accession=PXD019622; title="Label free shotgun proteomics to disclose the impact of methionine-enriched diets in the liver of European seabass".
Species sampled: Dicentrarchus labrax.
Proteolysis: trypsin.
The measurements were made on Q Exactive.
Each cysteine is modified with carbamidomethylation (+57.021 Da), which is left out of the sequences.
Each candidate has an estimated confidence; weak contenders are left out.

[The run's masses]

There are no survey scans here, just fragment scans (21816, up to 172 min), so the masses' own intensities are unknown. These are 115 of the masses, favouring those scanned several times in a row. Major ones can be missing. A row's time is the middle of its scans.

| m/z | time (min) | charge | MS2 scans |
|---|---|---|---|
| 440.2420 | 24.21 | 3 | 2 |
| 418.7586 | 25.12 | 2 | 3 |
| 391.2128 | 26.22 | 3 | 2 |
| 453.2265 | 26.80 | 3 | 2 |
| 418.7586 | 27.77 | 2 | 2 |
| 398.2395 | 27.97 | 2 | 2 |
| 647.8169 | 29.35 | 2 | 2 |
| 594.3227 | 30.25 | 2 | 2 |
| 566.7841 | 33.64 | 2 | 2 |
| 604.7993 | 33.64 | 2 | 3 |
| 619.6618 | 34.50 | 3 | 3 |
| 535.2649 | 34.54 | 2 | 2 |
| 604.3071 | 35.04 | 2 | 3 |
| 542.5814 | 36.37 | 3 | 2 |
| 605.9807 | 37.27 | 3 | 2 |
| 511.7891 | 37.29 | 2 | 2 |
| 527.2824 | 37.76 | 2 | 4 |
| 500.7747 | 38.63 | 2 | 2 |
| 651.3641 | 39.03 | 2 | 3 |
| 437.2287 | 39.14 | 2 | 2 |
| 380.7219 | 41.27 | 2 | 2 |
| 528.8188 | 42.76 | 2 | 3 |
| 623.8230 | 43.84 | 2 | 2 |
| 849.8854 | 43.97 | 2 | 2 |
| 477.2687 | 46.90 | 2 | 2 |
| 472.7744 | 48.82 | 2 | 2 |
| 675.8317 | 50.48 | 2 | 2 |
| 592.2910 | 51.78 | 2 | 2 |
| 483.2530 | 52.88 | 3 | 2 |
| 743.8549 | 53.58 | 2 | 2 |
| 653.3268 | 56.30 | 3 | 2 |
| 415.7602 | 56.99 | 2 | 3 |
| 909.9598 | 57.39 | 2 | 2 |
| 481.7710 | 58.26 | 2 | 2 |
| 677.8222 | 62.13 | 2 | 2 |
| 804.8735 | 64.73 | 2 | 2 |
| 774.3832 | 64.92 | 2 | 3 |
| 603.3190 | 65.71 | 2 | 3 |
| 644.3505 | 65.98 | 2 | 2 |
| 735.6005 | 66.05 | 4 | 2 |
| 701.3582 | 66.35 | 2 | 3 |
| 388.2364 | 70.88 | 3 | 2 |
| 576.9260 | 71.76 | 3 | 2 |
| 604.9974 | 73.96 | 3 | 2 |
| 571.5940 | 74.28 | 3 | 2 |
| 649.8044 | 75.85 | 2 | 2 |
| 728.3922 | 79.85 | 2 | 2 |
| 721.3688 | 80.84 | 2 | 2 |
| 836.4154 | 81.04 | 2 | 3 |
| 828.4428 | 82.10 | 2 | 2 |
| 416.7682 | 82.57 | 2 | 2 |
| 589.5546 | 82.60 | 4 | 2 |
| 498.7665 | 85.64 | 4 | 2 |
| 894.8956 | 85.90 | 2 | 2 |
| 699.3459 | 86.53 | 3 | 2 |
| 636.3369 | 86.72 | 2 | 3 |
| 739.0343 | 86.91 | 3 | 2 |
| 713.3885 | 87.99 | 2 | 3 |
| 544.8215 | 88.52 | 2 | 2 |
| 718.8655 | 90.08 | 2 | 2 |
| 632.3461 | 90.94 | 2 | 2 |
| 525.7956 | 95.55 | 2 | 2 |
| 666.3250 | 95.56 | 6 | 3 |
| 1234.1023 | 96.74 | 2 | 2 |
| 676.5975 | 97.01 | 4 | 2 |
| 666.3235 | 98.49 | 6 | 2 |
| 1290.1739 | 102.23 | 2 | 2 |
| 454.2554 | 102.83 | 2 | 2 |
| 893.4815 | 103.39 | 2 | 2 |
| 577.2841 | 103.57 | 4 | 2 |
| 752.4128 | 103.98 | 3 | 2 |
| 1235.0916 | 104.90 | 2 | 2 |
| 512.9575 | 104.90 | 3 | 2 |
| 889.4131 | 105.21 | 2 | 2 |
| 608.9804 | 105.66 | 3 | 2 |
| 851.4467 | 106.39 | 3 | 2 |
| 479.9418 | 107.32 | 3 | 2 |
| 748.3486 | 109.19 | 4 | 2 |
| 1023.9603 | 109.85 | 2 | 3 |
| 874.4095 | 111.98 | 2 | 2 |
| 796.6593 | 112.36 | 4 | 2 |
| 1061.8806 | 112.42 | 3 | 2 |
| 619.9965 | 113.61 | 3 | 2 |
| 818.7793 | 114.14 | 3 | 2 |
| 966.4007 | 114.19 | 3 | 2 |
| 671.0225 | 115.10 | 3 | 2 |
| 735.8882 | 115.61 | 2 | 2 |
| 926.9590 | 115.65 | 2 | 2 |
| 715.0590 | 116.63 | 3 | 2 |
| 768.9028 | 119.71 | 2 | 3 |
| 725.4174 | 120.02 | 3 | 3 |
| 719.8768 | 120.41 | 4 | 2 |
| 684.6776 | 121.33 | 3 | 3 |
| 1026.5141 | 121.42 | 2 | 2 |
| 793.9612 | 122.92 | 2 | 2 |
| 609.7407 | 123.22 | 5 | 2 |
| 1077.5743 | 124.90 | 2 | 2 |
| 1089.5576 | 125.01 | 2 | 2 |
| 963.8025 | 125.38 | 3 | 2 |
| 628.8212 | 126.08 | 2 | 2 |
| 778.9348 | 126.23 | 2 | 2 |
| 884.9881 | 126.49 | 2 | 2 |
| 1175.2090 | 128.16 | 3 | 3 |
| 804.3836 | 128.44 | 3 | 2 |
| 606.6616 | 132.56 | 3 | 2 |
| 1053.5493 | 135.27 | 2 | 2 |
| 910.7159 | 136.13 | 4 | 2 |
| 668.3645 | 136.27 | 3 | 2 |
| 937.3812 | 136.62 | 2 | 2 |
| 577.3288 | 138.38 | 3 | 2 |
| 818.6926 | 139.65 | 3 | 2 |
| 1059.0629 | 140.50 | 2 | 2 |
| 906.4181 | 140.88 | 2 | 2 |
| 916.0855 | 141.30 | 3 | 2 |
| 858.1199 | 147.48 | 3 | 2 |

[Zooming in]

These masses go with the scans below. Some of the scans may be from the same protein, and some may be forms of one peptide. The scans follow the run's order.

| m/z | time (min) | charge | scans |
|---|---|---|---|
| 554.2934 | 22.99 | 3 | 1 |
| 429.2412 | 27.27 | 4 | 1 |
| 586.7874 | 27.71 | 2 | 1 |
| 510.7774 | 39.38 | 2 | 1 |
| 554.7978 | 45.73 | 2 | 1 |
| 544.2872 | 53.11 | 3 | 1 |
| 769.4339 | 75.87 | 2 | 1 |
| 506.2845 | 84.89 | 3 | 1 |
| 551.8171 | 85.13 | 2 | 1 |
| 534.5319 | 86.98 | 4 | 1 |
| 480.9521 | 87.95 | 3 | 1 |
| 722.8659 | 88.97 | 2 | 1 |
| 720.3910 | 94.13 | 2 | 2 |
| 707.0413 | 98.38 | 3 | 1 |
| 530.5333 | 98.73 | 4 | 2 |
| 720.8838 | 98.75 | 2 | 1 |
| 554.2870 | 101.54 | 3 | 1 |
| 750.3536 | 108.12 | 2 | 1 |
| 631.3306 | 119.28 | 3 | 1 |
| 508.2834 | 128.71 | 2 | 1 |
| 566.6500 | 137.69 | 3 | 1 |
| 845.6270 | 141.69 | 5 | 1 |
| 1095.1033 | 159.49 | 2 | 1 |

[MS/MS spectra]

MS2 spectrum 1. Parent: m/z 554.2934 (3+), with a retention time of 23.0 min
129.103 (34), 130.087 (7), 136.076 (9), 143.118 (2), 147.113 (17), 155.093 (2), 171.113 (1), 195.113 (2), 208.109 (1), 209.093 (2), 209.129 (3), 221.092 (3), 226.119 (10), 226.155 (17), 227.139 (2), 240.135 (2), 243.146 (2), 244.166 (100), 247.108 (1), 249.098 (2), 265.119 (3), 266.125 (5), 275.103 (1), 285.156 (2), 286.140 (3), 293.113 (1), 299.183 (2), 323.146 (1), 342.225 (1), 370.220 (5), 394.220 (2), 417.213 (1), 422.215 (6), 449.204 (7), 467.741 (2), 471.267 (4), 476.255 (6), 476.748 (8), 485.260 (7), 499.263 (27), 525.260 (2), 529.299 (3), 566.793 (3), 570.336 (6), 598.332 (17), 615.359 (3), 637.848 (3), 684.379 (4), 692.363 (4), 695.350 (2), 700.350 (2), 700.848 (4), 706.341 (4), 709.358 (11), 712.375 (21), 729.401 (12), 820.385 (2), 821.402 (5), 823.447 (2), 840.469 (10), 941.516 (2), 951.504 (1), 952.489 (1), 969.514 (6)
Hits:
1. RAAAEVNKEYGLDPK, probability 99%
Fragment matches: 147.113 = y1, 244.166 = y2, 529.299 = y5, 692.363 = y6, 821.402 = y7, 299.183 = b3, 370.220 = b4, 499.263 = b5, 598.332 = b6, 712.375 = b7, 840.469 = b8, 969.514 = b9, 485.260 = b9^2, 566.793 = b10^2, 709.358 = b13^2, 129.103 = y1-H2O, 130.087 = y1-NH3, 226.155 = y2-H2O, 227.139 = y2-NH3, 695.350 = b7-NH3, 823.447 = b8-NH3, 951.504 = b9-H2O, 952.489 = b9-NH3, 476.255 = b9-H2O^2, 476.748 = b9-NH3^2, 700.350 = b13-H2O^2, 700.848 = b13-NH3^2, 342.225 = a4, 471.267 = a5, 570.336 = a6, 684.379 = a7, 941.516 = a9, 143.118 = internal GL-CO, 171.113 = internal GL, 221.092 = internal YG, 243.146 = internal NK, 265.119 = internal EY-CO, 275.103 = internal EY-H2O, 286.140 = internal GLD, 293.113 = internal EY, 449.204 = internal YGLD, 136.076 = immonium Y

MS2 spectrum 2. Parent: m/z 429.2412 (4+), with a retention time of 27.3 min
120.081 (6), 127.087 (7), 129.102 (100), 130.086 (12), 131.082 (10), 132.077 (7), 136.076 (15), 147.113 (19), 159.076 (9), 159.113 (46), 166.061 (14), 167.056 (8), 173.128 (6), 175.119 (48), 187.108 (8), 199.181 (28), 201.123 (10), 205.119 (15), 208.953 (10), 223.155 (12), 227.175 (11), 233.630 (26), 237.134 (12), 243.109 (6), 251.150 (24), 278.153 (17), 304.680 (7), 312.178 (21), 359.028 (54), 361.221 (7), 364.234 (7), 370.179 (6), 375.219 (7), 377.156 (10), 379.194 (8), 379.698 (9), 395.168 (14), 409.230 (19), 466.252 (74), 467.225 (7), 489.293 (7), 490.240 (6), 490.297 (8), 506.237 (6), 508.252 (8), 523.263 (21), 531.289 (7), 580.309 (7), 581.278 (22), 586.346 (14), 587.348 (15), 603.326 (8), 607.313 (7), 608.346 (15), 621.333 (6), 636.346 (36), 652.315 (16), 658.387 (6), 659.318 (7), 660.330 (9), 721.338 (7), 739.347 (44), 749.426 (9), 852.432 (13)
Hits:
1. LKEQHILLSADGPHR, probability 99%
Fragment matches: 175.119 = y1, 312.178 = y2, 409.230 = y3, 205.119 = y3^2, 466.252 = y4, 233.630 = y4^2, 581.278 = y5, 652.315 = y6, 739.347 = y7, 370.179 = y7^2, 852.432 = y8, 636.346 = b5, 749.426 = b6, 375.219 = b6^2, 721.338 = y7-H2O, 531.289 = y10-NH3^2, 364.234 = internal HIL, 377.156 = internal EQH-H2O, 395.168 = internal EQH, 508.252 = internal EQHI, 523.263 = internal KEQH

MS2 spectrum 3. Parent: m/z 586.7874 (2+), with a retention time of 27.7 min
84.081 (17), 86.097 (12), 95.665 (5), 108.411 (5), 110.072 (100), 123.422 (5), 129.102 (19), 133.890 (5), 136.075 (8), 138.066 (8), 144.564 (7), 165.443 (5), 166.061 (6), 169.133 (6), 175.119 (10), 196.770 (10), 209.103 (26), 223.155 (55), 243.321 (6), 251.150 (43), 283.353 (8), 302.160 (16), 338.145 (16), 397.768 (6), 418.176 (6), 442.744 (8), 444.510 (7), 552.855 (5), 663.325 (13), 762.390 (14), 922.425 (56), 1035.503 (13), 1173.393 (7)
Hits:
1. HLCVCQLSR, probability 99%
Fragment matches: 175.119 = y1, 663.325 = y5, 762.390 = y6, 922.425 = y7, 1035.503 = y8, 251.150 = b2, 223.155 = a2, 86.097 = immonium L/I, 110.072 = immonium H

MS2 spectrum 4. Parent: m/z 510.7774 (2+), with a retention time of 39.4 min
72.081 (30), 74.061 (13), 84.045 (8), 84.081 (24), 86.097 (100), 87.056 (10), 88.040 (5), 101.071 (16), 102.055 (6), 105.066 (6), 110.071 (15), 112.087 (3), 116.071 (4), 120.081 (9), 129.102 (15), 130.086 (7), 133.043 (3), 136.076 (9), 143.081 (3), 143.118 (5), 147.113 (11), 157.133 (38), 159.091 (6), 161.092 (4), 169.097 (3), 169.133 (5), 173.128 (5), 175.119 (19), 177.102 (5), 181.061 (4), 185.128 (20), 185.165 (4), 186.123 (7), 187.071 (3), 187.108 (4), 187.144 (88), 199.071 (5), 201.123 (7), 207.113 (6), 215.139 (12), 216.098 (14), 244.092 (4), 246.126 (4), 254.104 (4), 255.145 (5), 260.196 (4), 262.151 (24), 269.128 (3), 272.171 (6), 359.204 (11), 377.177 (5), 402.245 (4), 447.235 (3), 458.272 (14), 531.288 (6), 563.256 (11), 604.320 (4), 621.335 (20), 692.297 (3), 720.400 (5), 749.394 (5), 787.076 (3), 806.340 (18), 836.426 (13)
Hits:
1. ALSQYVSPR, probability 99%
Fragment matches: 175.119 = y1, 272.171 = y2, 359.204 = y3, 458.272 = y4, 621.335 = y5, 836.426 = y7, 185.128 = b2, 255.145 = y2-NH3, 157.133 = a2, 72.081 = immonium V, 84.045 = immonium Q-NH3, 86.097 = immonium L/I, 101.071 = immonium Q, 112.087 = immonium R-NH3, 136.076 = immonium Y
Probably co-isolated: TLNEWDSR, charge 2, m/z 510.74; its peaks: 215.139 = b2, 262.151 = y2, 377.177 = y3, 563.256 = y4, 692.297 = y5, 806.340 = y6

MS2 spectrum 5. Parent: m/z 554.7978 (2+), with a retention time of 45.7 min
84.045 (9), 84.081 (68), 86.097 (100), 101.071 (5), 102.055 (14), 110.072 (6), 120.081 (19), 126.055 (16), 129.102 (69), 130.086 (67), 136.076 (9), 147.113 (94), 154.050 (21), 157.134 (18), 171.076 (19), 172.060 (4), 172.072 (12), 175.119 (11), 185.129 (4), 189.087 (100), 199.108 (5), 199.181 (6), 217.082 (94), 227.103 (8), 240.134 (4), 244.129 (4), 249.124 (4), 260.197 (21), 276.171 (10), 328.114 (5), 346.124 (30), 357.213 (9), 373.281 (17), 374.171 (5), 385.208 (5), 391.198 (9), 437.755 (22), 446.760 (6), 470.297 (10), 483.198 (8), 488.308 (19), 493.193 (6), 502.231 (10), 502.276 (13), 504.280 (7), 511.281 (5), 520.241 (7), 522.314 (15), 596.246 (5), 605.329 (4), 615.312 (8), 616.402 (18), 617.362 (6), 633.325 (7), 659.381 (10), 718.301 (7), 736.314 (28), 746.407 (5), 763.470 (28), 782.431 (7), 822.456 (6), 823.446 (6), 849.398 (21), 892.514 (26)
Hits:
1. SEEFKDIIK, probability 99%
Fragment matches: 147.113 = y1, 260.197 = y2, 373.281 = y3, 488.308 = y4, 616.402 = y5, 763.470 = y6, 892.514 = y7, 446.760 = y7^2, 511.281 = y8^2, 217.082 = b2, 346.124 = b3, 493.193 = b4, 736.314 = b6, 849.398 = b7, 129.102 = y1-H2O, 130.086 = y1-NH3, 470.297 = y4-H2O, 437.755 = y7-H2O^2, 502.276 = y8-H2O^2, 328.114 = b3-H2O, 718.301 = b6-H2O, 189.087 = a2, 244.129 = internal KD, 276.171 = internal FK, 357.213 = internal KDI, 391.198 = internal FKD, 504.280 = internal FKDI, 520.241 = internal EFKD, 84.045 = immonium E-H2O, 84.081 = immonium K-NH3, 86.097 = immonium L/I, 102.055 = immonium E, 120.081 = immonium F

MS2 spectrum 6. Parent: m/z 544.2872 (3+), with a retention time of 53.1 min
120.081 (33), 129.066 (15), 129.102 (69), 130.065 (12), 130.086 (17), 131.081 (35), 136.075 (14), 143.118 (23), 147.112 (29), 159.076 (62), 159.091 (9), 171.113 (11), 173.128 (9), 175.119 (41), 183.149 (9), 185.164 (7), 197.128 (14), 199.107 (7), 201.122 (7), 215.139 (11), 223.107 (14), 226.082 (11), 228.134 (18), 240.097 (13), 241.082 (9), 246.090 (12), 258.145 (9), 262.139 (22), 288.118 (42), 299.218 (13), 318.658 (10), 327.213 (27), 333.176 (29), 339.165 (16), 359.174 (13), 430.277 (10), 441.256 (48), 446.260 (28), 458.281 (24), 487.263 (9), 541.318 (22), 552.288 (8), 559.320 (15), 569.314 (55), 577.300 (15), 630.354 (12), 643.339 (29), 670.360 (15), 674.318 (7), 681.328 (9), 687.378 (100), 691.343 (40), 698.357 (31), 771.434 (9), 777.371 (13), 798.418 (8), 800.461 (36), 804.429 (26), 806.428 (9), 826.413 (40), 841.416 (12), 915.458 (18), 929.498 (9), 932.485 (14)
Hits:
1. RGLNQEQLNMLADK with an M+1 precursor, probability 99%
Fragment matches: 147.112 = y1, 262.139 = y2, 333.176 = y3, 446.260 = y4, 577.300 = y5, 691.343 = y6, 804.429 = y7, 932.485 = y8, 327.213 = b3, 441.256 = b4, 569.314 = b5, 698.357 = b6, 826.413 = b7, 129.102 = y1-H2O, 130.086 = y1-NH3, 674.318 = y6-NH3, 915.458 = y8-NH3, 552.288 = b5-NH3, 681.328 = b6-NH3, 299.218 = a3, 541.318 = a5, 670.360 = a6, 798.418 = a7, 359.174 = internal LNM

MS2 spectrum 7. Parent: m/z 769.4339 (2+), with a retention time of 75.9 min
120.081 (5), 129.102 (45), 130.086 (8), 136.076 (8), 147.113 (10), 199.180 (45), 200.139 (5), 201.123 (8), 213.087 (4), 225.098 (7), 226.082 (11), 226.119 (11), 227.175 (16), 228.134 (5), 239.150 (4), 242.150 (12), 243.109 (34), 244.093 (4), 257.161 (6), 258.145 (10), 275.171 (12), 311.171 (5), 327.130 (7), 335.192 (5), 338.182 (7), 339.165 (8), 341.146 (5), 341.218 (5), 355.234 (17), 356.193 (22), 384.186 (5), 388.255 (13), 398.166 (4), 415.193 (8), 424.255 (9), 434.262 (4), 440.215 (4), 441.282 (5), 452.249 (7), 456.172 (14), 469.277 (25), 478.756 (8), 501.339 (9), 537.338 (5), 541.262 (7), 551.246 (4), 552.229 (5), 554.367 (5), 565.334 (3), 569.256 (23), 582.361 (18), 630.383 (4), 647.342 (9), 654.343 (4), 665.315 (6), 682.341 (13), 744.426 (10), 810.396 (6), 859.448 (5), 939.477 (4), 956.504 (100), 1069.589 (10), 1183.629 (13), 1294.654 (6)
Hits:
1. IIQNLPDNELIQK, probability 99%
Fragment matches: 147.113 = y1, 275.171 = y2, 388.255 = y3, 501.339 = y4, 630.383 = y5, 744.426 = y6, 859.448 = y7, 956.504 = y8, 478.756 = y8^2, 1069.589 = y9, 1183.629 = y10, 227.175 = b2, 355.234 = b3, 469.277 = b4, 582.361 = b5, 129.102 = y1-H2O, 130.086 = y1-NH3, 257.161 = y2-H2O, 258.145 = y2-NH3, 939.477 = y8-NH3, 1294.654 = y11-NH3, 647.342 = y11-H2O^2, 452.249 = b4-NH3, 565.334 = b5-NH3, 199.180 = a2, 441.282 = a4, 554.367 = a5, 200.139 = internal NL-CO, 213.087 = internal PD, 226.082 = internal NE-H2O, 228.134 = internal NL, 242.150 = internal IQ, 243.109 = internal QN, 244.093 = internal NE, 327.130 = internal PDN, 356.193 = internal IQN, 440.215 = internal NLPD, 456.172 = internal PDNE, 569.256 = internal PDNEL, 682.341 = internal PDNELI

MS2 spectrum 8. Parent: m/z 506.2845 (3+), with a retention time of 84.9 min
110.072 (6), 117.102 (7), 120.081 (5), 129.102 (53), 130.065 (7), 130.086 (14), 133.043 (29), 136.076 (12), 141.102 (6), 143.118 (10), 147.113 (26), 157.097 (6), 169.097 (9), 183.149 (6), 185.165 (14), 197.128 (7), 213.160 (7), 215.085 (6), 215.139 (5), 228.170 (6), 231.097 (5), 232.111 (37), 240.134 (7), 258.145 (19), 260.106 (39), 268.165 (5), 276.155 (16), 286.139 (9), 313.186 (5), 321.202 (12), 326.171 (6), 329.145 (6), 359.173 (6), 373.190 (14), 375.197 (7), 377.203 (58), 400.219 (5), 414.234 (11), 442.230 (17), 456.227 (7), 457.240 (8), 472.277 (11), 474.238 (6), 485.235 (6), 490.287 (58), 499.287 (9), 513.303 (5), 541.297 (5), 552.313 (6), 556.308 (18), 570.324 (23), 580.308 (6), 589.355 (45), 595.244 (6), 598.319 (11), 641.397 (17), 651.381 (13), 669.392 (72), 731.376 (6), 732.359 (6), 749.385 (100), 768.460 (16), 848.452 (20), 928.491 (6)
Hits:
1. VKGVDGLVCVLTEK, probability 99%
Fragment matches: 147.113 = y1, 276.155 = y2, 377.203 = y3, 490.287 = y4, 589.355 = y5, 749.385 = y6, 375.197 = y6^2, 848.452 = y7, 228.170 = b2, 499.287 = b5, 556.308 = b6, 669.392 = b7, 768.460 = b8, 928.491 = b9, 129.102 = y1-H2O, 130.086 = y1-NH3, 258.145 = y2-H2O, 472.277 = y4-H2O, 731.376 = y6-H2O, 732.359 = y6-NH3, 268.165 = b3-NH3, 651.381 = b7-H2O, 641.397 = a7, 157.097 = internal GV, 185.165 = internal LV-CO, 197.128 = internal LT-H2O, 213.160 = internal LV, 215.139 = internal LT, 231.097 = internal TE, 232.111 = internal VC-CO, 260.106 = internal VC, 286.139 = internal DGL, 329.145 = internal GVDG, 359.173 = internal VCV, 373.190 = internal LVC, 400.219 = internal KGVD, 474.238 = internal CVLT, 133.043 = immonium C(cam)

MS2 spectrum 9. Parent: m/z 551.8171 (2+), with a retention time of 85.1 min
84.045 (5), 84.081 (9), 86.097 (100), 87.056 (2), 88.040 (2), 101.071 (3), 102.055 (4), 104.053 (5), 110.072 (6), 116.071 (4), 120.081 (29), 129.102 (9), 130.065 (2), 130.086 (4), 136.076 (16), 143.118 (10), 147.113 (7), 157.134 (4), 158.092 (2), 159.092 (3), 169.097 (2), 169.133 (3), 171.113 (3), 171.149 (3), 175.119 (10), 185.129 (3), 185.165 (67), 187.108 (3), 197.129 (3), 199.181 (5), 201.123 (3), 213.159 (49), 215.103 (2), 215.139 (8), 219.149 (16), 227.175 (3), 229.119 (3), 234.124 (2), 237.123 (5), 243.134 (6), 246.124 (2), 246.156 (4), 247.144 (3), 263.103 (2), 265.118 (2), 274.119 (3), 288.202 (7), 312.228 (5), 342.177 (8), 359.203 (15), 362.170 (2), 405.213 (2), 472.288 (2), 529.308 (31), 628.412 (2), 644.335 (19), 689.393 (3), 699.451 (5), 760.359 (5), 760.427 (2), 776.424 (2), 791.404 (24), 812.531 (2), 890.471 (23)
Hits:
1. VIVFDGIPSR, probability 99%
Fragment matches: 175.119 = y1, 359.203 = y3, 472.288 = y4, 529.308 = y5, 644.335 = y6, 791.404 = y7, 890.471 = y8, 213.159 = b2, 312.228 = b3, 158.092 = y1-NH3, 342.177 = y3-NH3, 185.165 = a2, 143.118 = internal GI-CO, 171.113 = internal GI, 219.149 = internal VF-CO, 247.144 = internal VF, 263.103 = internal FD, 362.170 = internal VFD, 86.097 = immonium L/I, 88.040 = immonium D, 120.081 = immonium F

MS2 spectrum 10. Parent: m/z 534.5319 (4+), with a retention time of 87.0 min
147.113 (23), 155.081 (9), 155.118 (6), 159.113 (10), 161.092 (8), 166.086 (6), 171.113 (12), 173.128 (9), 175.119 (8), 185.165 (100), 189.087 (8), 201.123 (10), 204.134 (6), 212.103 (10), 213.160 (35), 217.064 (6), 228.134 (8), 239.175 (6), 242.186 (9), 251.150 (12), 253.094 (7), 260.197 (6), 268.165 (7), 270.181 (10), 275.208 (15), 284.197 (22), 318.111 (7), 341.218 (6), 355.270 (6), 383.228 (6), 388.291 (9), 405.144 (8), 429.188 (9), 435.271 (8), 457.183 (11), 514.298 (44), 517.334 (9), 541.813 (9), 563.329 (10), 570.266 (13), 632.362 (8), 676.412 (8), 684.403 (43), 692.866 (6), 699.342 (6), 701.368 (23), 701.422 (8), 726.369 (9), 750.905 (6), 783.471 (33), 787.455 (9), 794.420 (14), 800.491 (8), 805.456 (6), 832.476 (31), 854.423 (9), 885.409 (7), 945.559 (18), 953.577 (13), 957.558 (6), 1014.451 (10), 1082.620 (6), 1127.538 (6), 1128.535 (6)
Hits:
1. VLSTM[Oxidation]SVGFDHLSLDELKK, probability 99%
Fragment matches: 147.113 = y1, 275.208 = y2, 388.291 = y3, 517.334 = y4, 632.362 = y5, 832.476 = y7, 945.559 = y8, 1082.620 = y9, 541.813 = y9^2, 701.368 = y12^2, 750.905 = y13^2, 794.420 = y14^2, 213.160 = b2, 383.228 = b4-H2O, 185.165 = a2, 457.183 = internal GFDH
Probably co-isolated: IGIVGLPNVGK, charge 2, m/z 533.84; its peaks: 171.113 = b2, 204.134 = y2, 284.197 = b3, 514.298 = y5, 684.403 = y7, 783.471 = y8, 953.577 = y10

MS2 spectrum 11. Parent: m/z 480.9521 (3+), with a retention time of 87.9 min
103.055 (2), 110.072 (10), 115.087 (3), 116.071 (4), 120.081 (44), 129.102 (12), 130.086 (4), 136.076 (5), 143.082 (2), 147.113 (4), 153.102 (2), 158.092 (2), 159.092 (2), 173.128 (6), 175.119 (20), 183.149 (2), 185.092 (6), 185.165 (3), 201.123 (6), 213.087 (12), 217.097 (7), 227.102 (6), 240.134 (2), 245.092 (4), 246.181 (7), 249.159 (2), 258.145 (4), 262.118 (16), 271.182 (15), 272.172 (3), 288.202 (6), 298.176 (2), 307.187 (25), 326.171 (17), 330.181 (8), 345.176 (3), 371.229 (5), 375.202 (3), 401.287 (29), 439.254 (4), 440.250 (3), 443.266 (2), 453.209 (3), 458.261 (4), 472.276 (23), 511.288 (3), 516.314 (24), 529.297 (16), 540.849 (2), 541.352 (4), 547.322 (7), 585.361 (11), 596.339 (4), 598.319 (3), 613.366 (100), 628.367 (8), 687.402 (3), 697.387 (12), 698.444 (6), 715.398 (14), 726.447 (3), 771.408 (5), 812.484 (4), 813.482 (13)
Hits:
1. KELSAVSLPDIIR, probability 99%
Fragment matches: 175.119 = y1, 288.202 = y2, 401.287 = y3, 516.314 = y4, 613.366 = y5, 307.187 = y5^2, 726.447 = y6, 813.482 = y7, 258.145 = b2, 371.229 = b3, 458.261 = b4, 529.297 = b5, 628.367 = b6, 715.398 = b7, 158.092 = y1-NH3, 596.339 = y5-NH3, 240.134 = b2-H2O, 440.250 = b4-H2O, 511.288 = b5-H2O, 697.387 = b7-H2O, 687.402 = a7, 173.128 = internal LS-CO, 185.092 = internal PD-CO, 201.123 = internal LS, 213.087 = internal PD, 298.176 = internal SLP, 326.171 = internal LPD, 345.176 = internal SAVS, 439.254 = internal LPDI

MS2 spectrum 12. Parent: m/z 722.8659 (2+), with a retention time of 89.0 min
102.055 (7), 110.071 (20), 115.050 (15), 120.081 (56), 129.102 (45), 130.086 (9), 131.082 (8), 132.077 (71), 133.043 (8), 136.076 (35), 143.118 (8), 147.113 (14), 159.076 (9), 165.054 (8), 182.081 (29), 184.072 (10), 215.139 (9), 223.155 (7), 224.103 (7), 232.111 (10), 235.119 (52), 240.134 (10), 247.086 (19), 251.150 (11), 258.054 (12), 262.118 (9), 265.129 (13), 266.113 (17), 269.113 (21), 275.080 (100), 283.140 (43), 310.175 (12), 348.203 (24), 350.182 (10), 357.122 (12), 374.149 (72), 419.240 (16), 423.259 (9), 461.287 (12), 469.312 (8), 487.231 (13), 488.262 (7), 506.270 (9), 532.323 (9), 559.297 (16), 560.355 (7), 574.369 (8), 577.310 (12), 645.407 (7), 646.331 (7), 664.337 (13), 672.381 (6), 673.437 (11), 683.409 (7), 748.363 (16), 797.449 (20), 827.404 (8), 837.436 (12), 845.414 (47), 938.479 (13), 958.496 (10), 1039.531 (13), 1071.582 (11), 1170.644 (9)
Hits:
1. NCVILPHIASASY, probability 99%
Fragment matches: 182.081 = y1, 269.113 = y2, 748.363 = y7, 845.414 = y8, 958.496 = y9, 1071.582 = y10, 1170.644 = y11, 275.080 = b2, 374.149 = b3, 487.231 = b4, 827.404 = y8-H2O, 258.054 = b2-NH3, 357.122 = b3-NH3, 247.086 = a2, 348.203 = internal LPH, 419.240 = internal PHIA, 461.287 = internal ILPH, 506.270 = internal PHIAS, 577.310 = internal PHIASA, 110.071 = immonium H, 133.043 = immonium C(cam), 136.076 = immonium Y

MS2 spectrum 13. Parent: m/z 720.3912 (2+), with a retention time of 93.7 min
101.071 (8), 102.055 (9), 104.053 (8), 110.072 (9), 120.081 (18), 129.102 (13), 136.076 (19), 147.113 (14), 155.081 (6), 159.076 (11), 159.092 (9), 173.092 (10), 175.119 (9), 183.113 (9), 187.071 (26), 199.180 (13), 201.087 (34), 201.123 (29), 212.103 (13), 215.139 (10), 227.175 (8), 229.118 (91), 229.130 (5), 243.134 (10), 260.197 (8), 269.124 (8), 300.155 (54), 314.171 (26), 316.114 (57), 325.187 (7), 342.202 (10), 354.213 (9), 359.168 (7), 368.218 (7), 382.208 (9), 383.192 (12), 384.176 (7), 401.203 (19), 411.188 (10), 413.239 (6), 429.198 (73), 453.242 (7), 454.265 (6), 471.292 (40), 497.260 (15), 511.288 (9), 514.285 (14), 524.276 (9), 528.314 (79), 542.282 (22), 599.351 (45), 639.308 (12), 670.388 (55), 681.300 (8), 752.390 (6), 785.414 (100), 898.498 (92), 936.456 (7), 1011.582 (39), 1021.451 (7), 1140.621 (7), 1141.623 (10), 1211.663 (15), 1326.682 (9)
Hits:
1. IDAELLDAAGPNLK, probability 99%
Fragment matches: 147.113 = y1, 260.197 = y2, 471.292 = y4, 528.314 = y5, 599.351 = y6, 670.388 = y7, 785.414 = y8, 898.498 = y9, 1011.582 = y10, 1140.621 = y11, 1211.663 = y12, 1326.682 = y13, 229.118 = b2, 300.155 = b3, 429.198 = b4, 542.282 = b5, 129.102 = y1-H2O, 454.265 = y4-NH3, 511.288 = y5-NH3, 411.188 = b4-H2O, 524.276 = b5-H2O, 201.123 = a2, 401.203 = a4, 514.285 = a5, 155.081 = internal GP, 159.076 = internal DA-CO, 173.092 = internal AE-CO, 187.071 = internal DA, 199.180 = internal LL-CO, 201.087 = internal AE, 212.103 = internal PN, 215.139 = internal EL-CO, 227.175 = internal LL, 243.134 = internal EL, 269.124 = internal GPN, 314.171 = internal AEL, 316.114 = internal DAE, 325.187 = internal PNL, 342.202 = internal LLD, 382.208 = internal GPNL, 413.239 = internal LLDA, 102.055 = immonium E

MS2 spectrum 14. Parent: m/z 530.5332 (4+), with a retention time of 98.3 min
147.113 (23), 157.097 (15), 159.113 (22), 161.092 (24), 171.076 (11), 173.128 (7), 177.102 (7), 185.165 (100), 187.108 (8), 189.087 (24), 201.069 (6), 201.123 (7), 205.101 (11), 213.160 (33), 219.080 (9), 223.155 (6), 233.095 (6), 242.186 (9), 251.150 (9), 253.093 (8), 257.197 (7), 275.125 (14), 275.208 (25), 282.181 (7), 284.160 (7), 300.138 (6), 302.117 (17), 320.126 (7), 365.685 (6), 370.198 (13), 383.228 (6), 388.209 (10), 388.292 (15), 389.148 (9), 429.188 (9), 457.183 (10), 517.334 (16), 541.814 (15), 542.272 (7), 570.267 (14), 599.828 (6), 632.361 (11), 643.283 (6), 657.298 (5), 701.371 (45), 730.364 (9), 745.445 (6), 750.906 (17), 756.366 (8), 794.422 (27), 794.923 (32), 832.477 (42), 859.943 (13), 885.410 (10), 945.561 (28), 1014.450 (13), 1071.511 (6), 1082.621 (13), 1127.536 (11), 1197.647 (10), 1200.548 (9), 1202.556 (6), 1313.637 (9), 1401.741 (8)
Compared with scan 10, this peptide measures about 15.99 Da lighter. The peaks in common include scan 10's y5, y7, y8, y9, y9^2, y12^2, y13^2 and y14^2.
Hits:
1. VLSTMSVGFDHLSLDELKK, probability 99%
Fragment matches: 147.113 = y1, 275.208 = y2, 388.292 = y3, 517.334 = y4, 632.361 = y5, 745.445 = y6, 832.477 = y7, 945.561 = y8, 1082.621 = y9, 541.814 = y9^2, 1197.647 = y10, 1401.741 = y12, 701.371 = y12^2, 750.906 = y13^2, 794.422 = y14^2, 859.943 = y15^2, 213.160 = b2, 257.197 = y2-H2O, 282.181 = b3-H2O, 383.228 = b4-H2O, 185.165 = a2, 157.097 = internal VG, 159.113 = internal SV-CO, 161.092 = internal ST-CO, 171.076 = internal ST-H2O, 173.128 = internal LS-CO, 187.108 = internal SV, 189.087 = internal ST, 201.069 = internal MS-H2O, 201.123 = internal LS, 205.101 = internal TM-CO, 219.080 = internal MS, 223.155 = internal HL-CO, 233.095 = internal TM, 242.186 = internal LK, 251.150 = internal HL, 253.093 = internal DH, 302.117 = internal STM-H2O, 320.126 = internal STM, 457.183 = internal GFDH, 794.923 = y14^2+i

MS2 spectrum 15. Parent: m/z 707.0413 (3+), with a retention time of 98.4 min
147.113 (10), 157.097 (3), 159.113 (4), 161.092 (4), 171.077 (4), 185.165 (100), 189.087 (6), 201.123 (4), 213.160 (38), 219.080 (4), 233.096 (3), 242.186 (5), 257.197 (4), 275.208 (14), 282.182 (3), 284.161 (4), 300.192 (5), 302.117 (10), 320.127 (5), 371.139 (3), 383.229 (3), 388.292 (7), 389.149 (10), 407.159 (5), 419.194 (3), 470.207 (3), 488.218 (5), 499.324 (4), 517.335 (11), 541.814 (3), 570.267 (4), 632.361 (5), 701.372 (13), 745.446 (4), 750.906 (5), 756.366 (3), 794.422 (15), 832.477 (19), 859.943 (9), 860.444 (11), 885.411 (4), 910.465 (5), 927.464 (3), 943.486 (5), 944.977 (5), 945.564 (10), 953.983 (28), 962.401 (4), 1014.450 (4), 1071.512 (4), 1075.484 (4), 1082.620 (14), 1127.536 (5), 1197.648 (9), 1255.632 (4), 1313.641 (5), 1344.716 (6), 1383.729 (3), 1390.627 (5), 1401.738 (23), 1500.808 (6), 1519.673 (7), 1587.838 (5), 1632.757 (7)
The same neutral mass as scan 14, at another charge and at about the same time. Recurring here: that scan's y9, y9^2, y10, y12, y12^2, y13^2, y14^2 and y15^2.
Hits:
1. VLSTMSVGFDHLSLDELKK, probability 99%
Fragment matches: 147.113 = y1, 275.208 = y2, 388.292 = y3, 517.335 = y4, 632.361 = y5, 745.446 = y6, 832.477 = y7, 945.564 = y8, 1082.620 = y9, 541.814 = y9^2, 1197.648 = y10, 1344.716 = y11, 1401.738 = y12, 701.372 = y12^2, 1500.808 = y13, 750.906 = y13^2, 1587.838 = y14, 794.422 = y14^2, 859.943 = y15^2, 910.465 = y16^2, 953.983 = y17^2, 213.160 = b2, 300.192 = b3, 257.197 = y2-H2O, 499.324 = y4-H2O, 1383.729 = y12-H2O, 944.977 = y17-H2O^2, 282.182 = b3-H2O, 383.229 = b4-H2O, 185.165 = a2, 157.097 = internal VG, 161.092 = internal ST-CO, 171.077 = internal ST-H2O, 189.087 = internal ST, 201.123 = internal LS, 219.080 = internal MS, 233.096 = internal TM, 242.186 = internal LK, 302.117 = internal STM-H2O, 320.127 = internal STM, 407.159 = internal STMS, 419.194 = internal TMSV, 860.444 = y15^2+i

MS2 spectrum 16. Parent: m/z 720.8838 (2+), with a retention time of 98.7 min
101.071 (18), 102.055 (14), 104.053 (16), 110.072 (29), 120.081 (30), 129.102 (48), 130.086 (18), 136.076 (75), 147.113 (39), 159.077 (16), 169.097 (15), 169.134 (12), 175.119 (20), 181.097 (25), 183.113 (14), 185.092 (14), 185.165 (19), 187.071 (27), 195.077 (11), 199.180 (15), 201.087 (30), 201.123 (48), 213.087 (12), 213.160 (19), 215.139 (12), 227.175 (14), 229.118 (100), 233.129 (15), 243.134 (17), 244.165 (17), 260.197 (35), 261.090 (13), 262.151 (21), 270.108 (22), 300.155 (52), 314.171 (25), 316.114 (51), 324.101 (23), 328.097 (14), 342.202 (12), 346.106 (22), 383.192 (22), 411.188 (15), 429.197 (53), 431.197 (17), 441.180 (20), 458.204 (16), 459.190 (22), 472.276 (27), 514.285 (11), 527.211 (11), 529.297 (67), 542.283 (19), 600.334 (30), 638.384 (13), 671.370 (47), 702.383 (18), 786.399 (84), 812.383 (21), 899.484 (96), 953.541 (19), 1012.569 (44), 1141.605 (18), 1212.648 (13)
Against scan 13, this peptide measures about 0.99 Da heavier. Shared peaks include scan 13's b2, b3, b4, b5, y1 and y2. Shifted by that mass: scan 13's y4 to 472.276, y5 to 529.297, y6 to 600.334, y7 to 671.370, y8 to 786.399.
Hits:
1. IDAELLDAAGPN[Deamidated]LK, probability 98%
Fragment matches: 147.113 = y1, 260.197 = y2, 472.276 = y4, 529.297 = y5, 600.334 = y6, 671.370 = y7, 786.399 = y8, 899.484 = y9, 1012.569 = y10, 1141.605 = y11, 1212.648 = y12, 229.118 = b2, 300.155 = b3, 429.197 = b4, 542.283 = b5, 129.102 = y1-H2O, 130.086 = y1-NH3, 411.188 = b4-H2O, 201.123 = a2, 514.285 = a5, 159.077 = internal DA-CO, 185.092 = internal PN[Deamidated]-CO, 187.071 = internal DA, 199.180 = internal LL-CO, 201.087 = internal AE, 213.087 = internal PN[Deamidated], 215.139 = internal EL-CO, 227.175 = internal LL, 243.134 = internal EL, 270.108 = internal GPN[Deamidated], 314.171 = internal AEL, 316.114 = internal DAE, 342.202 = internal LLD, 383.192 = internal GPN[Deamidated]L, 102.055 = immonium E

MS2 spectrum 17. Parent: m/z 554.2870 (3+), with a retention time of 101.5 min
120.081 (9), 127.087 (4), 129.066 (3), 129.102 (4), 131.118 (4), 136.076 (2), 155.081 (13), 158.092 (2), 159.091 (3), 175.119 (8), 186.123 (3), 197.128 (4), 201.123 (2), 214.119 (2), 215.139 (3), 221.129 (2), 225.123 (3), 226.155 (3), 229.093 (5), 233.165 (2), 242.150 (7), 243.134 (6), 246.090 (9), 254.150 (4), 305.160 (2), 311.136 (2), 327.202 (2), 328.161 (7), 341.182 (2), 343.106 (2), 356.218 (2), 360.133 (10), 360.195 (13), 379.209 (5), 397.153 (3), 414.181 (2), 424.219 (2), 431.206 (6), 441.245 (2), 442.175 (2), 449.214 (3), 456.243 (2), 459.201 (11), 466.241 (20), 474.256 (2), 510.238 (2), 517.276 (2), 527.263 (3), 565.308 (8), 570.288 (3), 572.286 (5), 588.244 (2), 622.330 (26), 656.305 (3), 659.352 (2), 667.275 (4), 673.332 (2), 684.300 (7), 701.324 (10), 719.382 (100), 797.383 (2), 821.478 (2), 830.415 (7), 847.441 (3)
Hits:
1. MNNVLELQPGVSGFR, probability 99%
Fragment matches: 175.119 = y1, 379.209 = y3, 466.241 = y4, 565.308 = y5, 622.330 = y6, 719.382 = y7, 360.195 = y7^2, 847.441 = y8, 424.219 = y8^2, 246.090 = b2, 360.133 = b3, 459.201 = b4, 572.286 = b5, 701.324 = b6, 158.092 = y1-NH3, 305.160 = y2-NH3, 449.214 = y4-NH3, 830.415 = y8-NH3, 343.106 = b3-NH3, 442.175 = b4-NH3, 684.300 = b6-NH3, 797.383 = b7-NH3, 431.206 = a4, 673.332 = a6, 127.087 = internal PG-CO, 155.081 = internal PG, 186.123 = internal NV-CO, 214.119 = internal NV, 215.139 = internal LE-CO, 225.123 = internal LE-H2O, 229.093 = internal NN, 242.150 = internal LQ, 243.134 = internal LE, 254.150 = internal PGV, 327.202 = internal NVL, 328.161 = internal NNV, 341.182 = internal PGVS, 356.218 = internal LEL, 441.245 = internal NNVL, 456.243 = internal NVLE, 120.081 = immonium F

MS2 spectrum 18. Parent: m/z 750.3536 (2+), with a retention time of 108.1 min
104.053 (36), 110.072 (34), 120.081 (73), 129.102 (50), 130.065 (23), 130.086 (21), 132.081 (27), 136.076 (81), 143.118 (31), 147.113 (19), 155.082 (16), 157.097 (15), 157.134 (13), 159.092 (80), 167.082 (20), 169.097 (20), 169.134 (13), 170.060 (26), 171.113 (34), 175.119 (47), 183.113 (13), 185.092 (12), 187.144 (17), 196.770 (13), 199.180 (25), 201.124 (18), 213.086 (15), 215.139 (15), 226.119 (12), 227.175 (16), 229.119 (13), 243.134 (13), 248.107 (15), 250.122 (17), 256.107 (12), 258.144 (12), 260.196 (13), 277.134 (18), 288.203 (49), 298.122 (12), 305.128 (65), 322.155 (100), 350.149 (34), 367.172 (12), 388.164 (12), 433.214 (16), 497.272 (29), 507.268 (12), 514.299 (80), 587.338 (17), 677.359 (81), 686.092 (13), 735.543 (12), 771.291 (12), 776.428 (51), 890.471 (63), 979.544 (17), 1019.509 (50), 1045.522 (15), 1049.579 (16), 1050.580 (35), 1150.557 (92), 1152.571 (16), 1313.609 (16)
Hits:
1. WYMENVYPELR, probability 99%
Fragment matches: 175.119 = y1, 288.203 = y2, 514.299 = y4, 677.359 = y5, 776.428 = y6, 890.471 = y7, 1019.509 = y8, 1150.557 = y9, 1313.609 = y10, 350.149 = b2, 497.272 = y4-NH3, 322.155 = a2, 215.139 = internal EL-CO, 243.134 = internal EL, 104.053 = immonium M, 136.076 = immonium Y, 159.092 = immonium W

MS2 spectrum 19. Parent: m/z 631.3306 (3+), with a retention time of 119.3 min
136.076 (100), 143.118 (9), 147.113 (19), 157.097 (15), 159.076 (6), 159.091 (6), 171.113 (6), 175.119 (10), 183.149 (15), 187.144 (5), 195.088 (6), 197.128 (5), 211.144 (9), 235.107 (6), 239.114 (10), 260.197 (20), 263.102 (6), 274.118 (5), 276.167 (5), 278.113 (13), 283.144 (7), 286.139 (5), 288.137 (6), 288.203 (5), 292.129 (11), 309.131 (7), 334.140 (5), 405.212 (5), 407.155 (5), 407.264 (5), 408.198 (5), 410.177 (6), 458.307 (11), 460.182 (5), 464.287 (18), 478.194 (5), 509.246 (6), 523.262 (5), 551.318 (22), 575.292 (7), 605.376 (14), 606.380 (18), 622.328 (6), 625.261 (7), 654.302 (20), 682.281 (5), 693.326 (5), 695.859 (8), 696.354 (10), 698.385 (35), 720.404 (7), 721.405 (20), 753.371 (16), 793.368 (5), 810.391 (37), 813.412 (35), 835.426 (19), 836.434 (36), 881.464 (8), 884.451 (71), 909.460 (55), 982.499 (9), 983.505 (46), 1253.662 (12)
Hits: no confident match
Some peaks fit a peptide that may have been co-isolated: GGYFDDFGIIR, charge 2, m/z 630.31; its peaks: 175.119 = y1, 278.113 = b3, 288.203 = y2, 458.307 = y4, 605.376 = y5, 720.404 = y6, 835.426 = y7, 982.499 = y8

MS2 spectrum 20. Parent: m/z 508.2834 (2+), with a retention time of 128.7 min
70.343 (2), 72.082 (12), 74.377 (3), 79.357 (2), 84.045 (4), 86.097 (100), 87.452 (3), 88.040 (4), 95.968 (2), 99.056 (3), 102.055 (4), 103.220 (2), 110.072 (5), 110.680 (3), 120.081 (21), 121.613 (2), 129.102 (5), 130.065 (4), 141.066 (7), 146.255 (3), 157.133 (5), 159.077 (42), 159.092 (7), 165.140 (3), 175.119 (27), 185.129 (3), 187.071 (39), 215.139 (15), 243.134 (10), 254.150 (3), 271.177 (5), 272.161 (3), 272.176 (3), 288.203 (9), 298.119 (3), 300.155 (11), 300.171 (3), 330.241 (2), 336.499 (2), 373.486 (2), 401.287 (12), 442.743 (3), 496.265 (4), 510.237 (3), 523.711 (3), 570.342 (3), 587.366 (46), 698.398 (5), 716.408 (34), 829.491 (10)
Hits:
1. DALEWLIR, probability 99%
Fragment matches: 175.119 = y1, 288.203 = y2, 401.287 = y3, 587.366 = y4, 716.408 = y5, 829.491 = y6, 187.071 = b2, 300.155 = b3, 271.177 = y2-NH3, 570.342 = y4-NH3, 698.398 = y5-H2O, 88.040 = a1, 159.077 = a2, 272.161 = a3, 157.133 = internal AL-CO, 185.129 = internal AL, 215.139 = internal LE-CO, 243.134 = internal LE, 272.176 = internal WL-CO, 300.171 = internal WL, 84.045 = immonium E-H2O, 86.097 = immonium L/I, 102.055 = immonium E, 159.092 = immonium W

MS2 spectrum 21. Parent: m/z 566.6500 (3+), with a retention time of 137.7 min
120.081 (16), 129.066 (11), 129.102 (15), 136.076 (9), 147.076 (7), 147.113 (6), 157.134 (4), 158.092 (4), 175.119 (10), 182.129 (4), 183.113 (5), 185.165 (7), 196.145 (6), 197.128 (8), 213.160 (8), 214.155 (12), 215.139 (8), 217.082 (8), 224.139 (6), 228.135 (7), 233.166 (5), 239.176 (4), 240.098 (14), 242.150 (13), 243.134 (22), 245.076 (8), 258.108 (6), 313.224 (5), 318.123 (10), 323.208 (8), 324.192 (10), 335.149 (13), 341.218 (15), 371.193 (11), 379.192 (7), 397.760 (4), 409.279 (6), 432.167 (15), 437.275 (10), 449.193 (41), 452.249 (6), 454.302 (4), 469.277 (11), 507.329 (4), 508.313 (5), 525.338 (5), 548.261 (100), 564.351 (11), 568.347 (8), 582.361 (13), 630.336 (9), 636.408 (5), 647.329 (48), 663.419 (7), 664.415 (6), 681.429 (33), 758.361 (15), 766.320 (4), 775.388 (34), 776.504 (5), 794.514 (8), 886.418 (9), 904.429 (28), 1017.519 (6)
Hits:
1. QIVLAGVLEQVVNCR, probability 99%
Fragment matches: 175.119 = y1, 335.149 = y2, 449.193 = y3, 548.261 = y4, 647.329 = y5, 775.388 = y6, 904.429 = y7, 1017.519 = y8, 242.150 = b2, 341.218 = b3, 454.302 = b4, 525.338 = b5, 582.361 = b6, 681.429 = b7, 794.514 = b8, 158.092 = y1-NH3, 318.123 = y2-NH3, 432.167 = y3-NH3, 758.361 = y6-NH3, 886.418 = y7-H2O, 224.139 = b2-H2O, 323.208 = b3-H2O, 324.192 = b3-NH3, 437.275 = b4-NH3, 507.329 = b5-H2O, 508.313 = b5-NH3, 564.351 = b6-H2O, 663.419 = b7-H2O, 776.504 = b8-H2O, 214.155 = a2, 313.224 = a3, 129.066 = internal AG, 185.165 = internal IV-CO, 213.160 = internal IV, 215.139 = internal LE-CO, 228.135 = internal QV, 240.098 = internal EQ-H2O, 243.134 = internal LE, 258.108 = internal EQ, 371.193 = internal LEQ

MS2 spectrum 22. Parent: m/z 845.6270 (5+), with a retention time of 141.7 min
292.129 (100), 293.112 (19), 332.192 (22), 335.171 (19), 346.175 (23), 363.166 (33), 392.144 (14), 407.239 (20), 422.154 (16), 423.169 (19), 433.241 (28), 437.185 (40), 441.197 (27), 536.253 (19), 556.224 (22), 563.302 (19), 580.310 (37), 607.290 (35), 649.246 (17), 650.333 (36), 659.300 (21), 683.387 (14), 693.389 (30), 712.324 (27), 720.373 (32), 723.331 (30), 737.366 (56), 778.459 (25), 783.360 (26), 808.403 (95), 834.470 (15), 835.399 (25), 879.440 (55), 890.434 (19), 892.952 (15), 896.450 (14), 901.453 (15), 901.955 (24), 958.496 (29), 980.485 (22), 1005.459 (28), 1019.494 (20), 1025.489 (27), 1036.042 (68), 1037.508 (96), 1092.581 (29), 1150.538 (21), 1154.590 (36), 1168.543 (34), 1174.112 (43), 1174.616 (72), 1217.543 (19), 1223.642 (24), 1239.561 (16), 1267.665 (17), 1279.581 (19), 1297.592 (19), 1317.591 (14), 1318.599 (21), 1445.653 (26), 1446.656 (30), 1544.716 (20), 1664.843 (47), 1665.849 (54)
Hits:
1. AYGAYEELARDPDIDVVYIGVIHPYHLSTCLLFTNAK, probability 90%
Fragment matches: 332.192 = y3, 433.241 = y4, 580.310 = y5, 693.389 = y6, 1154.590 = y10, 1267.665 = y11, 1664.843 = y14, 901.453 = y15^2, 1036.042 = y18^2, 1092.581 = y19^2, 1174.112 = y20^2, 1223.642 = y21^2, 292.129 = b3, 363.166 = b4, 1239.561 = b11, 1318.599 = b12-H2O, 335.171 = a4, 407.239 = internal GVIH, 422.154 = internal YEE, 441.197 = internal DPDI, 901.955 = y15^2+i, 1174.616 = y20^2+i, 1665.849 = y14+i
Probably co-isolated: LCYVALDFEQEMGTAASSSSLEK, charge 3, m/z 846.06; its peaks: 437.185 = b3, 536.253 = b4, 563.302 = y5, 607.290 = b5, 650.333 = y6, 720.373 = b6, 737.366 = y7, 808.403 = y8, 835.399 = b7, 879.440 = y9, 980.485 = y10, 1037.508 = y11, 1168.543 = y12, 1297.592 = y13

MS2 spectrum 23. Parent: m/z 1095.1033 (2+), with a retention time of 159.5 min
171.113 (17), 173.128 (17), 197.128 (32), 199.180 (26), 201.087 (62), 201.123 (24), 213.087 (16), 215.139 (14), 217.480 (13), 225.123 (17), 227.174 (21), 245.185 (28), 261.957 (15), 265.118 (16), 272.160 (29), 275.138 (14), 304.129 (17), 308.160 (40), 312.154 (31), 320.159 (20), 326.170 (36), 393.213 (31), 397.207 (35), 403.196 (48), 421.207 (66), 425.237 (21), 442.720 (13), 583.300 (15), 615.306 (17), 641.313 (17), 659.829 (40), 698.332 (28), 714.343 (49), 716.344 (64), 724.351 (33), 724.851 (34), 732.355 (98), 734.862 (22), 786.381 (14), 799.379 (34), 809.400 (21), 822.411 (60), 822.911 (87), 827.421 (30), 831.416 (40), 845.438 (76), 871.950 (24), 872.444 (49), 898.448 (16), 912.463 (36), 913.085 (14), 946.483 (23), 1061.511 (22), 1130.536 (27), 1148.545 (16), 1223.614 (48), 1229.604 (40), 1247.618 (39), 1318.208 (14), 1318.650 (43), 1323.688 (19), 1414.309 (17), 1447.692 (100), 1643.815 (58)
Hits:
1. VGYTPDVLTDSVAELTVALLL, probability 99%
Fragment matches: 245.185 = y2, 320.159 = b3, 421.207 = b4, 732.355 = b7, 845.438 = b8, 946.483 = b9, 1061.511 = b10, 1148.545 = b11, 1247.618 = b12, 1318.650 = b13, 1447.692 = b14, 227.174 = y2-H2O, 403.196 = b4-H2O, 714.343 = b7-H2O, 827.421 = b8-H2O, 1130.536 = b11-H2O, 1229.604 = b12-H2O, 1643.815 = b16-H2O, 393.213 = a4, 272.160 = internal TVA, 312.154 = internal PDV, 425.237 = internal PDVL, 641.313 = internal PDVLTD

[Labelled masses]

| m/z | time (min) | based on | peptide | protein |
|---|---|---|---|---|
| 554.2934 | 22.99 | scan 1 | RAAAEVNKEYGLDPK | Fumarate hydratase, mitochondrial (A0A8P4K5Y6) |
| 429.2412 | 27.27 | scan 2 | LKEQHILLSADGPHR | Ethanolamine-phosphate phospho-lyase (A0A8C4I5X6) |
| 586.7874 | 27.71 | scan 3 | HLCVCQLSR | naa25 |
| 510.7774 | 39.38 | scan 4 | ALSQYVSPR | stat1a |
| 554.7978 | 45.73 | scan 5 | SEEFKDIIK | Fumarate hydratase, mitochondrial (A0A8P4K5Y6) |
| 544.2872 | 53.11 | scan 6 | RGLNQEQLNMLADK with an M+1 precursor | stat1a |
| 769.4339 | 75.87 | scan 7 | IIQNLPDNELIQK | rars1 |
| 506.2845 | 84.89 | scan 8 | VKGVDGLVCVLTEK | grhprb |
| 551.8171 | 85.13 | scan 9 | VIVFDGIPSR | abce1 |
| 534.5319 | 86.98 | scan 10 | VLSTM[Oxidation]SVGFDHLSLDELKK | grhprb |
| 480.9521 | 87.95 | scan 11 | KELSAVSLPDIIR | stat1a |
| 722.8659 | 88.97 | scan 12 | NCVILPHIASASY | grhprb |
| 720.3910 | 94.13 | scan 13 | IDAELLDAAGPNLK | grhprb |
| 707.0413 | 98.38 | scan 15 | VLSTMSVGFDHLSLDELKK | grhprb |
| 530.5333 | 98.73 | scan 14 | VLSTMSVGFDHLSLDELKK | grhprb |
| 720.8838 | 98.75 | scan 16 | IDAELLDAAGPN[Deamidated]LK | grhprb |
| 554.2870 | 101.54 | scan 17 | MNNVLELQPGVSGFR | KYNU |
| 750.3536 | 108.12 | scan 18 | WYMENVYPELR | galnt16 |
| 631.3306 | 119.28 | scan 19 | unknown | - |
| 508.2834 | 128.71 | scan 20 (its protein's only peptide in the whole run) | DALEWLIR | xpnpep1 (rests on one peptide) |
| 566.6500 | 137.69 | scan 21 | QIVLAGVLEQVVNCR | vps35 |
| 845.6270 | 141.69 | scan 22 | AYGAYEELARDPDIDVVYIGVIHPYHLSTCLLFTNAK | dhdh.2 |
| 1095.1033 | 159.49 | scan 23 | VGYTPDVLTDSVAELTVALLL | grhprb |

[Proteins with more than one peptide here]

- Scans 1 and 5: 2 peptides of Fumarate hydratase, mitochondrial (fh, A0A8P4K5Y6). These scans cover residues 90-104 and 211-219 of its 499 residues.
- Scans 4, 6 and 11: 3 peptides of Signal transducer and activator of transcription (stat1a, A0A8C4GH99). These scans cover residues 508-521, 638-650 and 732-740 of its 778 residues.
- Scans 8, 10, 12, 13, 14, 15, 16 and 23: 5 peptides of Glyoxylate reductase/hydroxypyruvate reductase (grhprb, A0A8C4IWT2). These scans cover residues 80-126, 131-151 and 318-330 of its 359 residues.